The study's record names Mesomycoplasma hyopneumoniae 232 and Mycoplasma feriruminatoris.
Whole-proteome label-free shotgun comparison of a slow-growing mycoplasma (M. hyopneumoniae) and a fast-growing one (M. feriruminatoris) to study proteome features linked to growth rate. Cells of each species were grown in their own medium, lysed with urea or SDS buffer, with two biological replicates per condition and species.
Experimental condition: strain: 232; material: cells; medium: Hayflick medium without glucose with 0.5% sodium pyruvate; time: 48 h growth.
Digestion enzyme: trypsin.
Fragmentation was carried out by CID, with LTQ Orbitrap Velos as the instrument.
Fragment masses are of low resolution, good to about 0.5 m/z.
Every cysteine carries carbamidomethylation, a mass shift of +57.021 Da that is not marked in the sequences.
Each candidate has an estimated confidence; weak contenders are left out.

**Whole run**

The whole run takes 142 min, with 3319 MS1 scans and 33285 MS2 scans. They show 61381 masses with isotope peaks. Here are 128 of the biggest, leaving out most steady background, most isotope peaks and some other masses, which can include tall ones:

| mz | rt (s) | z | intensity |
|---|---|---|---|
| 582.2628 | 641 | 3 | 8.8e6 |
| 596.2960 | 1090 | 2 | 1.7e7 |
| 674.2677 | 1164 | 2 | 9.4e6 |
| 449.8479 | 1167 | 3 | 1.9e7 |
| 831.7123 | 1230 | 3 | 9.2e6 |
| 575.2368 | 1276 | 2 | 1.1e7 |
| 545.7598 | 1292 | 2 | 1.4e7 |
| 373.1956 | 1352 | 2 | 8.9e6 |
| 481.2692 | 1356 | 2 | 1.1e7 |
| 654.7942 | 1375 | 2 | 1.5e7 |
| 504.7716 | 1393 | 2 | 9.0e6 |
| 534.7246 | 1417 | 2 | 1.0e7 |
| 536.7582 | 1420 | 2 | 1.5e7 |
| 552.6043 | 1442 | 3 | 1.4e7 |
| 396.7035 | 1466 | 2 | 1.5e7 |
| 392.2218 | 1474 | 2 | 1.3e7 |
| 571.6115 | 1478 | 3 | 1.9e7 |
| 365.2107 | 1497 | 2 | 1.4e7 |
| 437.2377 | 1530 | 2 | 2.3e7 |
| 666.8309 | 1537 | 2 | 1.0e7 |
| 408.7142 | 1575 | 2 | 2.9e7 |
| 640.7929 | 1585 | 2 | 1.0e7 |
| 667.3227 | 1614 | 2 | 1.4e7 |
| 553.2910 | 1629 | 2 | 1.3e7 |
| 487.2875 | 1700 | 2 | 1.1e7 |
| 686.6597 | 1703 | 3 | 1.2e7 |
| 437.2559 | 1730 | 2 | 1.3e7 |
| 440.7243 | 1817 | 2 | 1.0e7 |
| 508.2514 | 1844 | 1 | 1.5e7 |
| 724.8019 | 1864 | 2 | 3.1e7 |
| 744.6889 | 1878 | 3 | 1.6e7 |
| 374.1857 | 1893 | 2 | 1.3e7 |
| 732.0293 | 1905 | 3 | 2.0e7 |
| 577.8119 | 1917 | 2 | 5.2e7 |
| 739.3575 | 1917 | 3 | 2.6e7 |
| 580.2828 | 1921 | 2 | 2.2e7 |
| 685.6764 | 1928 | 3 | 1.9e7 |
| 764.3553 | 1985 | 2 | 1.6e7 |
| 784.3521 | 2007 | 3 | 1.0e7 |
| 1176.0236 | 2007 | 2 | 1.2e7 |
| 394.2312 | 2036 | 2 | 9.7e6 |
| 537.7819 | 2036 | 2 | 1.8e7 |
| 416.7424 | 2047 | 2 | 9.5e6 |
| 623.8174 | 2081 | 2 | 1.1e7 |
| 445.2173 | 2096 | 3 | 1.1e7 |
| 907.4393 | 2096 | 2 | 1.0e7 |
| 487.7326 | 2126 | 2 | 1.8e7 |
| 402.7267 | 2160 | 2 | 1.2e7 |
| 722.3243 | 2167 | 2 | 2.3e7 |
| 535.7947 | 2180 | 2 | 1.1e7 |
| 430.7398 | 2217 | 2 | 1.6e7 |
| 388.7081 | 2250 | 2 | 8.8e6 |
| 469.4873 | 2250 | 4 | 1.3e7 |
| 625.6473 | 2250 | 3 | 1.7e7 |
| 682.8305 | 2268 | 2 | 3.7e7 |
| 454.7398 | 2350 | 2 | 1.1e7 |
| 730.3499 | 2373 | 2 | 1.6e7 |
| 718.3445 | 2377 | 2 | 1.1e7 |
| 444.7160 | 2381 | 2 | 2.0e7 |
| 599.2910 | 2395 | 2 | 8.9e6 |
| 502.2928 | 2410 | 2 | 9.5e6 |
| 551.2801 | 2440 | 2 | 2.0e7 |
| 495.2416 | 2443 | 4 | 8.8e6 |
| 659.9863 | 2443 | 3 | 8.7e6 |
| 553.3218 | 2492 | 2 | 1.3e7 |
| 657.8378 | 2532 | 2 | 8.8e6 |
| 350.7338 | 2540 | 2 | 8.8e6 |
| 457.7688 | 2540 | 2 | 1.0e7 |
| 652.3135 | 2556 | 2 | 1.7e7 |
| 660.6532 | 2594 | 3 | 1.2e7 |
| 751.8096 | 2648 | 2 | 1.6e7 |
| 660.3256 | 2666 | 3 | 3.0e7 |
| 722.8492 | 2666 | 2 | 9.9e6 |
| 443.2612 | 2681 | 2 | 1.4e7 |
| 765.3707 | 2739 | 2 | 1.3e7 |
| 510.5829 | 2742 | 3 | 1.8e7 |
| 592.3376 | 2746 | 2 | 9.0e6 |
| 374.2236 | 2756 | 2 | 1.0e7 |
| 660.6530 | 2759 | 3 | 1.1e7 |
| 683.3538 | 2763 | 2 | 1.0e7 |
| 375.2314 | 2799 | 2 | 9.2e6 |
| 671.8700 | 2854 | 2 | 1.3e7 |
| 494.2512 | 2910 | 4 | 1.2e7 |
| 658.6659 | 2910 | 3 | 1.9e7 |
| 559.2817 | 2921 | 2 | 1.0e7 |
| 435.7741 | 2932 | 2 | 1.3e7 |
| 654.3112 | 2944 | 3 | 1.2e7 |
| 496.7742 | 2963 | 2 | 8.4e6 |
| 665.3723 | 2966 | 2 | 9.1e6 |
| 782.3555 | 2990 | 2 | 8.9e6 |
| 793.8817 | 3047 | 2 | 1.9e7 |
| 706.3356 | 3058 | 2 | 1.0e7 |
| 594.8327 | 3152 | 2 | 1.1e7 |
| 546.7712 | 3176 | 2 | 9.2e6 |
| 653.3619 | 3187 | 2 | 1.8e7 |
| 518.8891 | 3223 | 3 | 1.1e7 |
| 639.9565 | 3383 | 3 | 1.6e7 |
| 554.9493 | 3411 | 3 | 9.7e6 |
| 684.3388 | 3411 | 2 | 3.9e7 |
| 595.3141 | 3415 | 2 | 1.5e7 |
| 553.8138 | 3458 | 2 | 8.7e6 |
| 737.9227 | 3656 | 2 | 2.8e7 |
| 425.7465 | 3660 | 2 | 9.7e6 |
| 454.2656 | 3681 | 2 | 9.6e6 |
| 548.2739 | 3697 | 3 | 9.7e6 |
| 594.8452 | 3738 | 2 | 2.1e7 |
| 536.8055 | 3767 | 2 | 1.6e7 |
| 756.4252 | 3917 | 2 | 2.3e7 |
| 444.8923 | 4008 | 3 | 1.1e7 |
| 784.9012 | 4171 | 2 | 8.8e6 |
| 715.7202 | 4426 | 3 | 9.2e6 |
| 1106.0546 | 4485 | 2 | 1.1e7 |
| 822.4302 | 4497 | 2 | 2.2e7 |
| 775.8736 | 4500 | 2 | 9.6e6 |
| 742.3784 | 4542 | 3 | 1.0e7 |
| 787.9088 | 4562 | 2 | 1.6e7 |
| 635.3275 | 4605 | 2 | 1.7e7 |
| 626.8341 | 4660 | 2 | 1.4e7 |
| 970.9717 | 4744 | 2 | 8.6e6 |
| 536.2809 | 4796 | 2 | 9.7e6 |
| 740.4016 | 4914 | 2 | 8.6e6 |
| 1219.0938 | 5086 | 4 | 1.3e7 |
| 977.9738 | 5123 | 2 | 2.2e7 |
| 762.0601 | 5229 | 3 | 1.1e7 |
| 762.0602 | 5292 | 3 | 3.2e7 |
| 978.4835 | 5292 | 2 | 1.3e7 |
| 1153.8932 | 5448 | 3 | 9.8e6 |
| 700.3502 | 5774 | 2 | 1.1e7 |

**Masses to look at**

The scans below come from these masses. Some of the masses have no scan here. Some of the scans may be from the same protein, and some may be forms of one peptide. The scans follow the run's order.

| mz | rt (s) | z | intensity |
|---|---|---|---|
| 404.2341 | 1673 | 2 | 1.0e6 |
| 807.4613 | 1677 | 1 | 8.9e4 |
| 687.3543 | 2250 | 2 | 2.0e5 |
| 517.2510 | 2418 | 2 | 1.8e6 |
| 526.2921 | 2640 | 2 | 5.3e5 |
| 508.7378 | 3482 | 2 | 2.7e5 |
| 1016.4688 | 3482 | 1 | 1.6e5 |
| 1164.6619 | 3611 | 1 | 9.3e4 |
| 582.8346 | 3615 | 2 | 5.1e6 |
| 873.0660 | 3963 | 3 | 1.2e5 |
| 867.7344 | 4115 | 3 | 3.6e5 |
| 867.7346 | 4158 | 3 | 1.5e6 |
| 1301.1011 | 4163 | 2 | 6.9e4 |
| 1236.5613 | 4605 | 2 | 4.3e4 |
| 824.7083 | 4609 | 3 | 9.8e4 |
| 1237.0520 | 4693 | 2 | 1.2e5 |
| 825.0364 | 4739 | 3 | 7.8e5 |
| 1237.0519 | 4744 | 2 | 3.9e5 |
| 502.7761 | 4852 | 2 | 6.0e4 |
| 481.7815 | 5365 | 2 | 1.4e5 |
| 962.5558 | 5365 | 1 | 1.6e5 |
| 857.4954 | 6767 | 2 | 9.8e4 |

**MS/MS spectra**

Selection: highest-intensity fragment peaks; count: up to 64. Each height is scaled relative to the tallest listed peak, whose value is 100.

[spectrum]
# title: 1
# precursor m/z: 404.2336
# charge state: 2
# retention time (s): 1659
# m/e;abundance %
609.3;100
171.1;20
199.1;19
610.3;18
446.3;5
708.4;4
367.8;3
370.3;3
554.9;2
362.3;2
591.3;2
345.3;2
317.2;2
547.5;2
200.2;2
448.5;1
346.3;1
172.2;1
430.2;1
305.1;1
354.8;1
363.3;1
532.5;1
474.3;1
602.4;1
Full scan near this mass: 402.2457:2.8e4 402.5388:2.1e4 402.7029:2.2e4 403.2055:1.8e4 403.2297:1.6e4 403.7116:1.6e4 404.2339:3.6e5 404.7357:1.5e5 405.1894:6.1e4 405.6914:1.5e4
ID: VVYTTPK - almost certain
Labelled peaks: {"y3": 345.3, "y4": 446.3, "y5": 609.3, "y6": 708.4, "b2": 199.1, "b3": 362.3, "y5-H2O": 591.3, "a2": 171.1, "y5 isotope": 610.3}

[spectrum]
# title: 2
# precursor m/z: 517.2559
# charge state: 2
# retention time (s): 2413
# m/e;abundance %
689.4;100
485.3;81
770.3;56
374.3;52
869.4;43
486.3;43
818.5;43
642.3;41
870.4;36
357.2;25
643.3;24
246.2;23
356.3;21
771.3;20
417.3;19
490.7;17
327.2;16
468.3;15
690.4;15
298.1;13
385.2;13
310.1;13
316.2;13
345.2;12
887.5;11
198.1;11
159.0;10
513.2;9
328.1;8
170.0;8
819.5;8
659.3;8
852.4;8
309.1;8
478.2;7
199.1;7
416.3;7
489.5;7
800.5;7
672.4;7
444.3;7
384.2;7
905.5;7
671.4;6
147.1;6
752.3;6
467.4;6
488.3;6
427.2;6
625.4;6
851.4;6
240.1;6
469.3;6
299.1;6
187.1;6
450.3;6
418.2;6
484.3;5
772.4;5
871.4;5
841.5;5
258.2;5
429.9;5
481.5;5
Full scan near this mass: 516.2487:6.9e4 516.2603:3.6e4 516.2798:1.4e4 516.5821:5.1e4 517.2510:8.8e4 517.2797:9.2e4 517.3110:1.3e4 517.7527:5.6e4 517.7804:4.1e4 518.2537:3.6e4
ID: QSEWEQVK - highly likely
Labelled peaks: {"y1": 147.1, "y2": 246.2, "y3": 374.3, "y5": 689.4, "y6": 818.5, "y7": 905.5, "b3": 345.2, "y3-H2O": 356.3, "y3-NH3": 357.2, "y5-H2O": 671.4, "y5-NH3": 672.4, "y6-H2O": 800.5, "b2-H2O": 198.1, "b3-H2O": 327.2, "b4-H2O": 513.2, "b5-H2O": 642.3, "b6-H2O": 770.3, "b7-H2O": 869.4, "b7 or y7-H2O": 887.5, "W immonium": 159.0, "y5 isotope": 690.4, "y6 isotope": 819.5}

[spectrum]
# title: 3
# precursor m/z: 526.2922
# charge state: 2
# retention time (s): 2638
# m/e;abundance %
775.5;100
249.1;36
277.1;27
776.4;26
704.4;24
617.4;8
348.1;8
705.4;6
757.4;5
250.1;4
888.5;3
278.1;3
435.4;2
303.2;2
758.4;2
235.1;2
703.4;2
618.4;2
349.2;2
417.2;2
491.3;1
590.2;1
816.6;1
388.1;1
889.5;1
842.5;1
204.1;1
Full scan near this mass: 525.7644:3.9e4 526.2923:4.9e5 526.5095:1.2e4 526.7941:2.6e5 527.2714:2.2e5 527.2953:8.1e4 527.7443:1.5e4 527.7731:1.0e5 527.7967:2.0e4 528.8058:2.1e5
ID: YLASSNIGVK - almost certain
Labelled peaks: {"y3": 303.2, "y6": 617.4, "y7": 704.4, "y8": 775.5, "b2": 277.1, "b3": 348.1, "b4": 435.4, "y8-H2O": 757.4, "b4-H2O": 417.2, "a2": 249.1, "y7 isotope": 705.4, "y8 isotope": 776.4}

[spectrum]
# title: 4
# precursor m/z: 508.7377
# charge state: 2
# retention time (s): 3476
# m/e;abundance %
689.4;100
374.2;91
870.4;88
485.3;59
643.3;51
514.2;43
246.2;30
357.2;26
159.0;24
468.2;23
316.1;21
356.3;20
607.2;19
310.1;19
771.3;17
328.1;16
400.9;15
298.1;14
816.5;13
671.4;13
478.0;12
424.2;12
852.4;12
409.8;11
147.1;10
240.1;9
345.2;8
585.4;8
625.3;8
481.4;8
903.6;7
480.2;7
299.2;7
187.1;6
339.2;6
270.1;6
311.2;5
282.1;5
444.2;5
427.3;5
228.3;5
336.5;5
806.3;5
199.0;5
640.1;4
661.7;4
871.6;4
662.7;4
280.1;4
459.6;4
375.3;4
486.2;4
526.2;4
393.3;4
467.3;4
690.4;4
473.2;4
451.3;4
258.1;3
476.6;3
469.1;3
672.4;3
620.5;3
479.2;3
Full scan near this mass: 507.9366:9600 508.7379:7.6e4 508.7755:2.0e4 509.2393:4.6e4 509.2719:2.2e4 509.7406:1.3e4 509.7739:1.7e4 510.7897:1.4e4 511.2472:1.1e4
Compared with scan 2, the neutral mass is about 17.04 Da lighter. Recurring here: that scan's y1, y2, y3 and y5. Shifted by that mass: that scan's b3 to 328.1.
ID: [Gln->pyro-Glu]-QSEWEQVK - almost certain
Labelled peaks: {"y1": 147.1, "y2": 246.2, "y3": 374.2, "y5": 689.4, "y5++": 345.2, "y6++": 409.8, "b2": 199.0, "b3": 328.1, "b4": 514.2, "b5": 643.3, "b6": 771.3, "b7": 870.4, "y2-H2O": 228.3, "y3-H2O": 356.3, "y3-NH3": 357.2, "y5-H2O": 671.4, "y6-H2O++": 400.9, "b3-H2O": 310.1, "b5-H2O": 625.3, "b7-H2O": 852.4, "W immonium": 159.0, "y3 isotope": 375.3, "y5 isotope": 690.4, "b7 isotope": 871.6}

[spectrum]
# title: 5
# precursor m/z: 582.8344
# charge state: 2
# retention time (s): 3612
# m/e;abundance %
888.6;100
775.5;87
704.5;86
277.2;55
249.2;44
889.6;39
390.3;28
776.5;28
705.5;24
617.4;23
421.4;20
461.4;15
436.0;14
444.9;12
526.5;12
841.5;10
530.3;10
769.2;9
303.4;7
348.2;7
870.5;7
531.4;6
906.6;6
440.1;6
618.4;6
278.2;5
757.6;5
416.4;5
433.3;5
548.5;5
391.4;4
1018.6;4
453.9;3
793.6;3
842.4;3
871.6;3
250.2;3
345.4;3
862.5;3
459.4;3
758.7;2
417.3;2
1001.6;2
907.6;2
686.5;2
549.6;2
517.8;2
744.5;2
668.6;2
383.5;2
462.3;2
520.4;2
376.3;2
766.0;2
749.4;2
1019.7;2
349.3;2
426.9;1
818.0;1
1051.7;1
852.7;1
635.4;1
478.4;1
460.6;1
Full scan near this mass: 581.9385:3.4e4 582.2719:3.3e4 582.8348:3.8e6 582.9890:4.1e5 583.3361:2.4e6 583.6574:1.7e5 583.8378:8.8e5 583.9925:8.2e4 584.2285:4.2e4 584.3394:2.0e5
Compared with scan 3, this peptide measures about 113.08 Da heavier. The peaks in common include that scan's y3, y6, y7 and y8. Shifted by that mass: scan 3's b2 to 390.3 (b3 here), b3 to 461.4 (b4 here), b4 to 548.5 (b5 here).
ID: LYLASSNIGVK - almost certain
Labelled peaks: {"y3": 303.4, "y4": 416.4, "y5": 530.3, "y6": 617.4, "y7": 704.5, "y8": 775.5, "y9": 888.6, "y9++": 444.9, "y10++": 526.5, "b2": 277.2, "b3": 390.3, "b4": 461.4, "b5": 548.5, "b6": 635.4, "b7": 749.4, "b8": 862.5, "b10": 1018.6, "y7-H2O": 686.5, "y9-H2O": 870.5, "y9-H2O++": 436.0, "b10-NH3": 1001.6, "a2": 249.2, "a4": 433.3, "b3 isotope": 391.4, "b4 isotope": 462.3, "b5 isotope": 549.6, "y6 isotope": 618.4, "y7 isotope": 705.5, "y8 isotope": 776.5, "y9 isotope": 889.6, "b10 isotope": 1019.7}

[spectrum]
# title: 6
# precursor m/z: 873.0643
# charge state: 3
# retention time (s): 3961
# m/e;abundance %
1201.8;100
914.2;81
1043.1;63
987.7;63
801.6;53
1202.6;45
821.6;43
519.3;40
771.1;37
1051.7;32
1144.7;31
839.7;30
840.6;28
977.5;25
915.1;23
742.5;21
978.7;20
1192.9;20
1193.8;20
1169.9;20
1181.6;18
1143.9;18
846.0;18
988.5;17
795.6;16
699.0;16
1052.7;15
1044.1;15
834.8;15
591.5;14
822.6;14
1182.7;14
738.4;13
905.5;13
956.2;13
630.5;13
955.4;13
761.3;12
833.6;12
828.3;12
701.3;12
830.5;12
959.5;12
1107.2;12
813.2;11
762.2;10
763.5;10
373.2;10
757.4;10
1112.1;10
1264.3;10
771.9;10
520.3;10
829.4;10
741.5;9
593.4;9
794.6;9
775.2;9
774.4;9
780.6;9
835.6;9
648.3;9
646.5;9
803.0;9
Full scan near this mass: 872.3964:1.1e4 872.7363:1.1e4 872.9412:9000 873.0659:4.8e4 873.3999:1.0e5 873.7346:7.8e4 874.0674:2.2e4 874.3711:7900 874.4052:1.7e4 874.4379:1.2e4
ID: TNN[Deamidated]GQQM[Oxidation]GQTGSSQGFESLEPFKK - more likely than not
Labelled peaks: {"y4": 519.3, "y5": 648.3, "y8": 977.5, "y10": 1181.6, "y10++": 591.5, "y12++": 699.0, "y13++": 742.5, "y14++": 771.1, "y15++": 821.6, "y17++": 914.2, "y18++": 987.7, "y19++": 1051.7, "y21++": 1143.9, "y22++": 1201.8, "y22+++": 801.6, "y23+++": 839.7, "y5-H2O": 630.5, "b7-NH3": 774.4, "y8-H2O or b9-NH3": 959.5, "y4 isotope": 520.3, "y8 isotope": 978.7, "y10 isotope": 1182.7}

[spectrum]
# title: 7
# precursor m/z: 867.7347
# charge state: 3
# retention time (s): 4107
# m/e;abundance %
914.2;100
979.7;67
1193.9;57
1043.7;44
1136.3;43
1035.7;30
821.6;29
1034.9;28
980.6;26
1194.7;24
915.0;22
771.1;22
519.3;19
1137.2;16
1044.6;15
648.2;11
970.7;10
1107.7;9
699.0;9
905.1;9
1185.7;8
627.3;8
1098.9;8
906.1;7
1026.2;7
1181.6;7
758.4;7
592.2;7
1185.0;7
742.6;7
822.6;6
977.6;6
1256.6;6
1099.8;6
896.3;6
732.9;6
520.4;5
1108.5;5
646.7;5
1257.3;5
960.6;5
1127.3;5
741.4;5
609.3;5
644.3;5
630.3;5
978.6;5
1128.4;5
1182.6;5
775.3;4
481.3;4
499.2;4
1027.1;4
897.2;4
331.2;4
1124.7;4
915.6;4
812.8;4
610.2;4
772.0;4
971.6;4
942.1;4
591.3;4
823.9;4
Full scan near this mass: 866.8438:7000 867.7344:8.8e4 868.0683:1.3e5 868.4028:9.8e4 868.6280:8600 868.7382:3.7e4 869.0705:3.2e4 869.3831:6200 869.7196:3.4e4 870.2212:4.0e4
ID: TNN[Deamidated]GQQMGQTGSSQGFESLEPFKK - highly likely
Labelled peaks: {"y4": 519.3, "y5": 648.2, "y9": 1124.7, "y10": 1181.6, "y12++": 699.0, "y13++": 742.6, "y14++": 771.1, "y15++": 821.6, "y17++": 914.2, "y18++": 979.7, "y19++": 1043.7, "y20++": 1107.7, "y21++": 1136.3, "y22++": 1193.9, "b3": 331.2, "b6": 644.3, "b7": 775.3, "y5-H2O": 630.3, "y17-H2O++": 905.1, "y18-H2O++": 970.7, "b5-NH3": 499.2, "b6-NH3": 627.3, "y19-H2O++ or y19-NH3++": 1034.9, "y4 isotope": 520.4, "y10 isotope": 1182.6}

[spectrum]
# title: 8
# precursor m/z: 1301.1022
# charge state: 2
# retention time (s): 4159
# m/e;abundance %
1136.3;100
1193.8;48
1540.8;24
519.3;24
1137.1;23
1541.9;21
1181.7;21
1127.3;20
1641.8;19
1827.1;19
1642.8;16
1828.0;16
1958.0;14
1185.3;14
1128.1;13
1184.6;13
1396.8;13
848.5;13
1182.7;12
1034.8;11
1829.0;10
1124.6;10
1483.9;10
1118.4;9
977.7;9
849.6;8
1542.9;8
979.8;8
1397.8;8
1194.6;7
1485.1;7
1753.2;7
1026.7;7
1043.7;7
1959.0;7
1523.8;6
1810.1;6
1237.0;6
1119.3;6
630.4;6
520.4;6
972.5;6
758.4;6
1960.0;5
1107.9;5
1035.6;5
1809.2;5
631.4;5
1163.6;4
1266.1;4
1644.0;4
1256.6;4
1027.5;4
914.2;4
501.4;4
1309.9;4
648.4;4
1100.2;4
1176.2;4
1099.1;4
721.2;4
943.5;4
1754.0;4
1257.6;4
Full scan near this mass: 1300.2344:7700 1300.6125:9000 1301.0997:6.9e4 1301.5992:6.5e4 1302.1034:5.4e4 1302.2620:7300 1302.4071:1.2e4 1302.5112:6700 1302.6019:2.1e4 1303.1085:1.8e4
The same neutral mass as scan 7, at another charge. Shared peaks include that scan's y4, y5, y9, y10, y17++, y19++, y21++ and y22++.
ID: TNN[Deamidated]GQQMGQTGSSQGFESLEPFKK - more likely than not; else TNNGQ[Deamidated]QMGQTGSSQGFESLEPFKK - less likely; else TNNGQQ[Deamidated]MGQTGSSQGFESLEPFKK - less likely
Localization is not certain.
Labelled peaks (top candidate): {"y4": 519.3, "y5": 648.4, "y7": 848.5, "y8": 977.7, "y9": 1124.6, "y10": 1181.7, "y11": 1309.9, "y12": 1396.8, "y13": 1483.9, "y14": 1540.8, "y15": 1641.8, "y17": 1827.1, "y17++": 914.2, "y18": 1958.0, "y19++": 1043.7, "y21++": 1136.3, "y22++": 1193.8, "b11": 1118.4, "y4-H2O": 501.4, "y5-H2O": 630.4, "y10-H2O": 1163.6, "y14-NH3": 1523.8, "y19-H2O++": 1034.8, "y21-H2O++": 1127.3, "y22-H2O++": 1184.6, "b7-NH3": 758.4, "b9-NH3": 943.5, "y4 isotope": 520.4, "y7 isotope": 849.6, "b11 isotope": 1119.3, "y10 isotope": 1182.7, "y12 isotope": 1397.8, "y13 isotope": 1485.1, "y14 isotope": 1541.9, "y15 isotope": 1642.8, "y17 isotope": 1828.0, "y18 isotope": 1959.0}

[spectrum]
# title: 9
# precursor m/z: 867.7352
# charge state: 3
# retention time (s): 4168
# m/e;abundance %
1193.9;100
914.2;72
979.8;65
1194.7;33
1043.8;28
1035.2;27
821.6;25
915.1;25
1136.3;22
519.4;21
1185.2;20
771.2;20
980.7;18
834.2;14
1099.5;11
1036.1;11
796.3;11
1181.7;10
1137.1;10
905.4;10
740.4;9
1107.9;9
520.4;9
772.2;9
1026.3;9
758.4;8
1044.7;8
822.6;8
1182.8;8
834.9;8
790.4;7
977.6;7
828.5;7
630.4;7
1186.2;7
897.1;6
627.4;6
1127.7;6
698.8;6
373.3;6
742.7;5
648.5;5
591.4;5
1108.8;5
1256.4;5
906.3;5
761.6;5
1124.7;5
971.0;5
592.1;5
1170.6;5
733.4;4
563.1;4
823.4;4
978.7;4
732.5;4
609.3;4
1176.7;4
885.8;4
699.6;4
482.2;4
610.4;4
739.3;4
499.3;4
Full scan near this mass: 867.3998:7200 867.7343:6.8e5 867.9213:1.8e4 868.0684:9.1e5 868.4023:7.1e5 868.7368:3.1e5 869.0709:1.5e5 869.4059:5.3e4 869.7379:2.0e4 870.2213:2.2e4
ID: TNN[Deamidated]GQQMGQTGSSQGFESLEPFKK - about even; else TNNGQQMGQTGSSQ[Deamidated]GFESLEPFKK - less likely; else TNNGQQMGQ[Deamidated]TGSSQGFESLEPFKK - less likely; else TNNGQQ[Deamidated]MGQTGSSQGFESLEPFKK - less likely
Localization is not certain.
Labelled peaks (top candidate): {"y4": 519.4, "y5": 648.5, "y6": 761.6, "y9": 1124.7, "y10": 1181.7, "y12++": 698.8, "y14++": 771.2, "y15++": 821.6, "y17++": 914.2, "y18++": 979.8, "y19++": 1043.8, "y20++": 1107.9, "y21++": 1136.3, "y22++": 1193.9, "y22+++": 796.3, "y23+++": 834.2, "b15++": 739.3, "y5-H2O": 630.4, "y4 isotope": 520.4, "y10 isotope": 1182.8}

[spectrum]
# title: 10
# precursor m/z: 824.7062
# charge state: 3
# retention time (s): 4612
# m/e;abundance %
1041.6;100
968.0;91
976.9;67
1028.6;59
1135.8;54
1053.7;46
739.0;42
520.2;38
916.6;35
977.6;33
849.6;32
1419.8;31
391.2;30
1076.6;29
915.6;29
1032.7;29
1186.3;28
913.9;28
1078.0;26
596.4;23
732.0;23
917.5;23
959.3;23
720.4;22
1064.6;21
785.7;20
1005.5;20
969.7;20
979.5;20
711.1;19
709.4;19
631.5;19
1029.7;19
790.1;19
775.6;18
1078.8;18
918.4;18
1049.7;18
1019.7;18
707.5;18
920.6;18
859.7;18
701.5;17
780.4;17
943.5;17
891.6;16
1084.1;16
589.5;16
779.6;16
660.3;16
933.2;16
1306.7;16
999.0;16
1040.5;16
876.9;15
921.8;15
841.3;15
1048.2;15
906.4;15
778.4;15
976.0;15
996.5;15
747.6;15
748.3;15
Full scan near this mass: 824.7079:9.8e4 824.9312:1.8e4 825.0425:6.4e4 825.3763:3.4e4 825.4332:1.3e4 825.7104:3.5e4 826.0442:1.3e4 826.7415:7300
ID: TNNGQQMGQTGSSQGFESLEPFK - highly likely
Labelled peaks: {"y3": 391.2, "y4": 520.2, "y6": 720.4, "y7": 849.6, "y8": 996.5, "y9": 1053.7, "y17++": 915.6, "y22++": 1186.3, "b9": 959.3, "b14": 1419.8, "b15++": 739.0, "b17++": 876.9, "b18++": 920.6, "b19++": 976.9, "b20++": 1041.6, "b14-H2O++": 701.5, "b19-H2O++": 968.0, "y18++ or y8-NH3": 979.5}

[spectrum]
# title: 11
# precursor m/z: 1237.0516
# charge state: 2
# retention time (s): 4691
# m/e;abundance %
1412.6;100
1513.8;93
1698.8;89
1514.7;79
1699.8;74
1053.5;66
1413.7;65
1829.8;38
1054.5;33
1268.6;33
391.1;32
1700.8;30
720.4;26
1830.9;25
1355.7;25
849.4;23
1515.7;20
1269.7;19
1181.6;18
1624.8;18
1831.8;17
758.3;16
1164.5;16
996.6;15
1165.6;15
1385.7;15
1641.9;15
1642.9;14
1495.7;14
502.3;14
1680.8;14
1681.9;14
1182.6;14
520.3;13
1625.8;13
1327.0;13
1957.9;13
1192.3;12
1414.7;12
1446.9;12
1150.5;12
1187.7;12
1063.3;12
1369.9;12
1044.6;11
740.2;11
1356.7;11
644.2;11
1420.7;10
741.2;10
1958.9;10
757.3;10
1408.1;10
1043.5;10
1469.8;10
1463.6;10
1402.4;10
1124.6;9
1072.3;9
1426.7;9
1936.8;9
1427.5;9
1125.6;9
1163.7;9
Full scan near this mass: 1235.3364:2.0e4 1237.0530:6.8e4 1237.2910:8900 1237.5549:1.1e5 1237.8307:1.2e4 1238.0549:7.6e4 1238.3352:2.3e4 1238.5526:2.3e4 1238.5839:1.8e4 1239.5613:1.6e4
Against scan 10, the neutral mass is about 0.99 Da heavier. Recurring here: scan 10's y3, y4, y6, y7, y8 and y9.
ID: TNN[Deamidated]GQQMGQTGSSQGFESLEPFK - more likely than not; else TN[Deamidated]NGQQMGQTGSSQGFESLEPFK - less likely
Localization is not certain.
Labelled peaks (top candidate): {"y3": 391.1, "y4": 520.3, "y6": 720.4, "y7": 849.4, "y8": 996.6, "y9": 1053.5, "y10": 1181.6, "y11": 1268.6, "y12": 1355.7, "y13": 1412.6, "y14": 1513.8, "y15": 1641.9, "y16": 1698.8, "y17": 1829.8, "y18": 1957.9, "y20++": 1072.3, "b6": 644.2, "b14": 1420.7, "y4-H2O": 502.3, "y10-NH3": 1164.5, "y14-H2O": 1495.7, "y16-H2O": 1680.8, "b7-H2O": 757.3, "b7-NH3": 758.3, "b19-NH3": 1936.8, "b10-H2O or y19++": 1043.5, "y15-NH3 or b16": 1624.8, "y9 isotope": 1054.5, "y10 isotope": 1182.6, "y11 isotope": 1269.7, "y12 isotope": 1356.7, "y13 isotope": 1413.7, "y14 isotope": 1514.7, "y15 isotope": 1642.9, "y16-H2O isotope": 1681.9, "y16 isotope": 1699.8, "y17 isotope": 1830.9, "y18 isotope": 1958.9}

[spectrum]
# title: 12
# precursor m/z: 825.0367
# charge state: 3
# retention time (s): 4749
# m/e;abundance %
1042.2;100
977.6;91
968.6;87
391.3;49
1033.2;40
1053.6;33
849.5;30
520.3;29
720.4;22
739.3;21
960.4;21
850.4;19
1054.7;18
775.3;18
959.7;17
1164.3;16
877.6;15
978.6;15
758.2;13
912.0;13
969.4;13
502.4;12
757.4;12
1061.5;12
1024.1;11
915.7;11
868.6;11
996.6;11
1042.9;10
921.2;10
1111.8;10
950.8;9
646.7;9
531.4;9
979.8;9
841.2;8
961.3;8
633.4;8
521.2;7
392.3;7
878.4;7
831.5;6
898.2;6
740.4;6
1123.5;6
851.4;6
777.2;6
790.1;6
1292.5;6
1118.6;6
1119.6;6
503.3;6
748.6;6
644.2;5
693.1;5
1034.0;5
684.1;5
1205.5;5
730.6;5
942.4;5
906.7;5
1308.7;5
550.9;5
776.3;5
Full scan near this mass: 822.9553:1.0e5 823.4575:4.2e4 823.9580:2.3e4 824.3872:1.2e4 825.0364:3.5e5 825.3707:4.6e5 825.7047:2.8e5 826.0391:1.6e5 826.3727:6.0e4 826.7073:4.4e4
Compared with scan 10, the neutral mass is about 0.99 Da heavier. The peaks in common include that scan's b15++, y3, y4, y6, y7, y8, y9 and y17++.
ID: TNN[Deamidated]GQQMGQTGSSQGFESLEPFK - more likely than not; else TN[Deamidated]NGQQMGQTGSSQGFESLEPFK - less likely
Localization is not certain.
Labelled peaks (top candidate): {"y3": 391.3, "y4": 520.3, "y5": 633.4, "y6": 720.4, "y7": 849.5, "y8": 996.6, "y9": 1053.6, "y17++": 915.7, "b6": 644.2, "b7": 775.3, "b9": 960.4, "b10": 1061.5, "b10++": 531.4, "b11": 1118.6, "b12": 1205.5, "b13": 1292.5, "b13++": 646.7, "b15++": 739.3, "b17++": 877.6, "b18++": 921.2, "b19++": 977.6, "b20++": 1042.2, "b22++": 1164.3, "y4-H2O": 502.4, "y7-H2O": 831.5, "y14-H2O++": 748.6, "y16-H2O++": 841.2, "b9-H2O": 942.4, "b11-H2O++": 550.9, "b17-H2O++": 868.6, "b18-H2O++": 912.0, "b19-H2O++": 968.6, "b20-H2O++": 1033.2, "y14++ or b7-H2O": 757.4, "y3 isotope": 392.3, "y4 isotope": 521.2, "b7 isotope": 776.3, "y7 isotope": 850.4, "b9 isotope": 961.3, "y9 isotope": 1054.7}

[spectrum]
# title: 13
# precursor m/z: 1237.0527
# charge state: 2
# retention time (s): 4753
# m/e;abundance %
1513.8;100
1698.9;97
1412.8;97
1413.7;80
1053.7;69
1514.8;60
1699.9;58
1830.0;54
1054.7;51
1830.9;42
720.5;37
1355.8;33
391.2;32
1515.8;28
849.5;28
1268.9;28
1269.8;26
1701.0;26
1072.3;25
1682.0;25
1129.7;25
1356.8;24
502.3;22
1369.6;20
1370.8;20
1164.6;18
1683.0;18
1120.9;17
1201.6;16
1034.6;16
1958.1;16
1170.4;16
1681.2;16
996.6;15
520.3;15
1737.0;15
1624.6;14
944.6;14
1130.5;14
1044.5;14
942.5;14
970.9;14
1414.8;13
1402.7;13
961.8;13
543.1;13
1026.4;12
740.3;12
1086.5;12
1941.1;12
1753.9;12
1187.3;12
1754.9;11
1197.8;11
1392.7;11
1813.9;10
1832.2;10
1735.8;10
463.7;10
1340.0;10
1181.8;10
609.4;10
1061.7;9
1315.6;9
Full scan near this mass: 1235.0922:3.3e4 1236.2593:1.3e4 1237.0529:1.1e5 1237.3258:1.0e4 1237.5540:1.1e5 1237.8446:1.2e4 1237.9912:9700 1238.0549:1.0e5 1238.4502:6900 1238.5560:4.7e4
Relative to scan 10, the neutral mass is about 0.99 Da heavier. The peaks in common include that scan's y3, y4, y6, y7, y8 and y9.
ID: TNN[Deamidated]GQQMGQTGSSQGFESLEPFK - more likely than not; else TNNGQQMGQ[Deamidated]TGSSQGFESLEPFK - less likely; else TNNGQ[Deamidated]QMGQTGSSQGFESLEPFK - less likely; else TN[Deamidated]NGQQMGQTGSSQGFESLEPFK - less likely
Localization is not certain.
Labelled peaks (top candidate): {"y3": 391.2, "y4": 520.3, "y6": 720.5, "y7": 849.5, "y8": 996.6, "y9": 1053.7, "y10": 1181.8, "y11": 1268.9, "y12": 1355.8, "y13": 1412.8, "y14": 1513.8, "y16": 1698.9, "y17": 1830.0, "y18": 1958.1, "y20++": 1072.3, "y21++": 1129.7, "b17": 1753.9, "y4-H2O": 502.3, "y10-NH3": 1164.6, "y16-NH3": 1682.0, "y18-NH3": 1941.1, "y19-H2O++": 1034.6, "b9-H2O": 942.5, "b10-NH3": 1044.5, "b14-H2O": 1402.7, "b17-H2O": 1735.8, "a14": 1392.7, "y9 isotope": 1054.7, "y11 isotope": 1269.8, "y12 isotope": 1356.8, "y13 isotope": 1413.7, "y14 isotope": 1514.8, "y16-NH3 isotope": 1683.0, "y16 isotope": 1699.9, "b17 isotope": 1754.9, "y17 isotope": 1830.9}

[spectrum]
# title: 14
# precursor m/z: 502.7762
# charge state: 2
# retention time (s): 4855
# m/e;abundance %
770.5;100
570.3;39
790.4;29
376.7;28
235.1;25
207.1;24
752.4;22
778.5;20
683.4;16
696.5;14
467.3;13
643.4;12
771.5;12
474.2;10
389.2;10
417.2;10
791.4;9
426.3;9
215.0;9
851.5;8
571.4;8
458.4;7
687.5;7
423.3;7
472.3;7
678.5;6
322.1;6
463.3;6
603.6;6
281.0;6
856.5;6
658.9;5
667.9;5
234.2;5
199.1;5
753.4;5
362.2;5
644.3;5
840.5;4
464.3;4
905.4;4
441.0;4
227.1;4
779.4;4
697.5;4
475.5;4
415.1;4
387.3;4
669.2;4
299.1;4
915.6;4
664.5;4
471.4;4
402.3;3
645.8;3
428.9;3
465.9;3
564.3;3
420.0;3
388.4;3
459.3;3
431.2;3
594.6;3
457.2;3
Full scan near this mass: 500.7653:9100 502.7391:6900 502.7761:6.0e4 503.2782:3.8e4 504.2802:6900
ID: AYSIFYLK - almost certain
Labelled peaks: {"y3": 423.3, "y4": 570.3, "y5": 683.4, "y6": 770.5, "y7++": 467.3, "b2": 235.1, "b3": 322.1, "y6-H2O": 752.4, "y6-H2O++": 376.7, "b4-H2O": 417.2, "b5-H2O": 564.3, "b7-H2O": 840.5, "a2": 207.1, "y4 isotope": 571.4, "y6 isotope": 771.5}

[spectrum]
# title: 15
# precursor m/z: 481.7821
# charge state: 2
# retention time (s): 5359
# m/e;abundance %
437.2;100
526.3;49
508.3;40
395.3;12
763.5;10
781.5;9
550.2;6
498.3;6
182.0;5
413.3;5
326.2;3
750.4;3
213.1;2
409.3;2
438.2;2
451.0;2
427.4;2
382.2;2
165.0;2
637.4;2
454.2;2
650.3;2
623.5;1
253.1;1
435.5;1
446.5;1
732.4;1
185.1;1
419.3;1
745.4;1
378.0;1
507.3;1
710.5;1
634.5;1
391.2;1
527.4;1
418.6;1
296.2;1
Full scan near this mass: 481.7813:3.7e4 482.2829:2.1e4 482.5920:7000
ID: LVLSIPSAY - almost certain
Labelled peaks: {"y1": 182.0, "y4": 437.2, "y5": 550.2, "y7": 750.4, "b2": 213.1, "b3": 326.2, "b4": 413.3, "b5": 526.3, "b8": 781.5, "b4-H2O": 395.3, "b5-H2O": 508.3, "b8-H2O": 763.5, "a5": 498.3, "y4 isotope": 438.2, "b5 isotope": 527.4}

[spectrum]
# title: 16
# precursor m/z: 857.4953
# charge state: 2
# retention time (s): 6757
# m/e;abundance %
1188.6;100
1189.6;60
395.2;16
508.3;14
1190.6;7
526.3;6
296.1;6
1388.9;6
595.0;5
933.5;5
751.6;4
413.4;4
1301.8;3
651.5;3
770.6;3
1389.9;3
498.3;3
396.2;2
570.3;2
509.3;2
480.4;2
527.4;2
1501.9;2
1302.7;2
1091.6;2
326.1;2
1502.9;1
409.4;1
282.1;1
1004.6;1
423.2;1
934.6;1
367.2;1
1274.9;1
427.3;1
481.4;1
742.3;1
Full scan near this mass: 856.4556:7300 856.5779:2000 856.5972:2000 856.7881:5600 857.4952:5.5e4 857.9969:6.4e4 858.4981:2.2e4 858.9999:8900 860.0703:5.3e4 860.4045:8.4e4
Compared with scan 15, the neutral mass is about 751.43 Da heavier. Recurring here: that scan's b4 and b5. Shifted by that mass: that scan's y1 to 933.5 (y7 here), y4 to 1188.6 (y10 here), y5 to 1301.8 (y11 here).
ID: LVLSIPSAYSIFYLK - almost certain
Labelled peaks: {"y4": 570.3, "y6": 770.6, "y7": 933.5, "y10": 1188.6, "y10++": 595.0, "y11": 1301.8, "y11++": 651.5, "y12": 1388.9, "y13++": 751.6, "b4": 413.4, "b5": 526.3, "b4-H2O": 395.2, "b5-H2O": 508.3, "a5": 498.3, "b4-H2O isotope": 396.2, "b5-H2O isotope": 509.3, "b5 isotope": 527.4, "y7 isotope": 934.6, "y10 isotope": 1189.6, "y11 isotope": 1302.7, "y12 isotope": 1389.9}

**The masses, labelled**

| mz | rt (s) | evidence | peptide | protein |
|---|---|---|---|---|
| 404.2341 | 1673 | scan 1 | VVYTTPK | p146 |
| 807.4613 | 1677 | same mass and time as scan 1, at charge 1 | VVYTTPK | p146 |
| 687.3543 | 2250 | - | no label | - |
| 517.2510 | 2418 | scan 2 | QSEWEQVK | p146 |
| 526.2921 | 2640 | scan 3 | YLASSNIGVK | p146 |
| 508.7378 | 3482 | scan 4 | [Gln->pyro-Glu]-QSEWEQVK | p146 |
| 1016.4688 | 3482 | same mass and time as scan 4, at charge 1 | [Gln->pyro-Glu]-QSEWEQVK | p146 |
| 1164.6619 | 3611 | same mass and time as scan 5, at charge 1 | LYLASSNIGVK | p146 |
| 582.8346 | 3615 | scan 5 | LYLASSNIGVK | p146 |
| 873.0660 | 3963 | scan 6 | TNN[Deamidated]GQQM[Oxidation]GQTGSSQGFESLEPFKK (uncertain) | p146, if the peptide is right |
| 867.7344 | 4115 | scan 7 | TNN[Deamidated]GQQMGQTGSSQGFESLEPFKK | p146 |
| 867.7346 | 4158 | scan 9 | TNN[Deamidated]GQQMGQTGSSQGFESLEPFKK (only a guess) | p146, if the peptide is right |
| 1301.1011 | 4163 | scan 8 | TNN[Deamidated]GQQMGQTGSSQGFESLEPFKK (site uncertain) | p146 |
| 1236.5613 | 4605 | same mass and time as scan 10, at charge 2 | TNNGQQMGQTGSSQGFESLEPFK | p146 |
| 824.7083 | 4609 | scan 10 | TNNGQQMGQTGSSQGFESLEPFK | p146 |
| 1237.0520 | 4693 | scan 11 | TNN[Deamidated]GQQMGQTGSSQGFESLEPFK (site uncertain) | p146 |
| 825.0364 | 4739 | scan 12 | TNN[Deamidated]GQQMGQTGSSQGFESLEPFK (site uncertain) | p146 |
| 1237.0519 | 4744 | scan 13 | TNN[Deamidated]GQQMGQTGSSQGFESLEPFK (site uncertain) | p146 |
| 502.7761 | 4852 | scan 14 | AYSIFYLK | p146 |
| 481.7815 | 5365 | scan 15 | LVLSIPSAY | p146 |
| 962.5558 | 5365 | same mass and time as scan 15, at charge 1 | LVLSIPSAY | p146 |
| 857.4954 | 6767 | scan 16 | LVLSIPSAYSIFYLK | p146 |

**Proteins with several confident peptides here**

- Scans 1, 2, 3, 4, 5, 7, 8, 10, 11, 12, 13, 14, 15 and 16: 9 peptides of P146 adhesin like-protein, p97 paralog (p146, Q5ZZM3, Mesomycoplasma hyopneumoniae). These scans cover residues 1114-1120, 1125-1135 and 1146-1192 of its 1317 residues. Scans 6 and 9 may belong here too.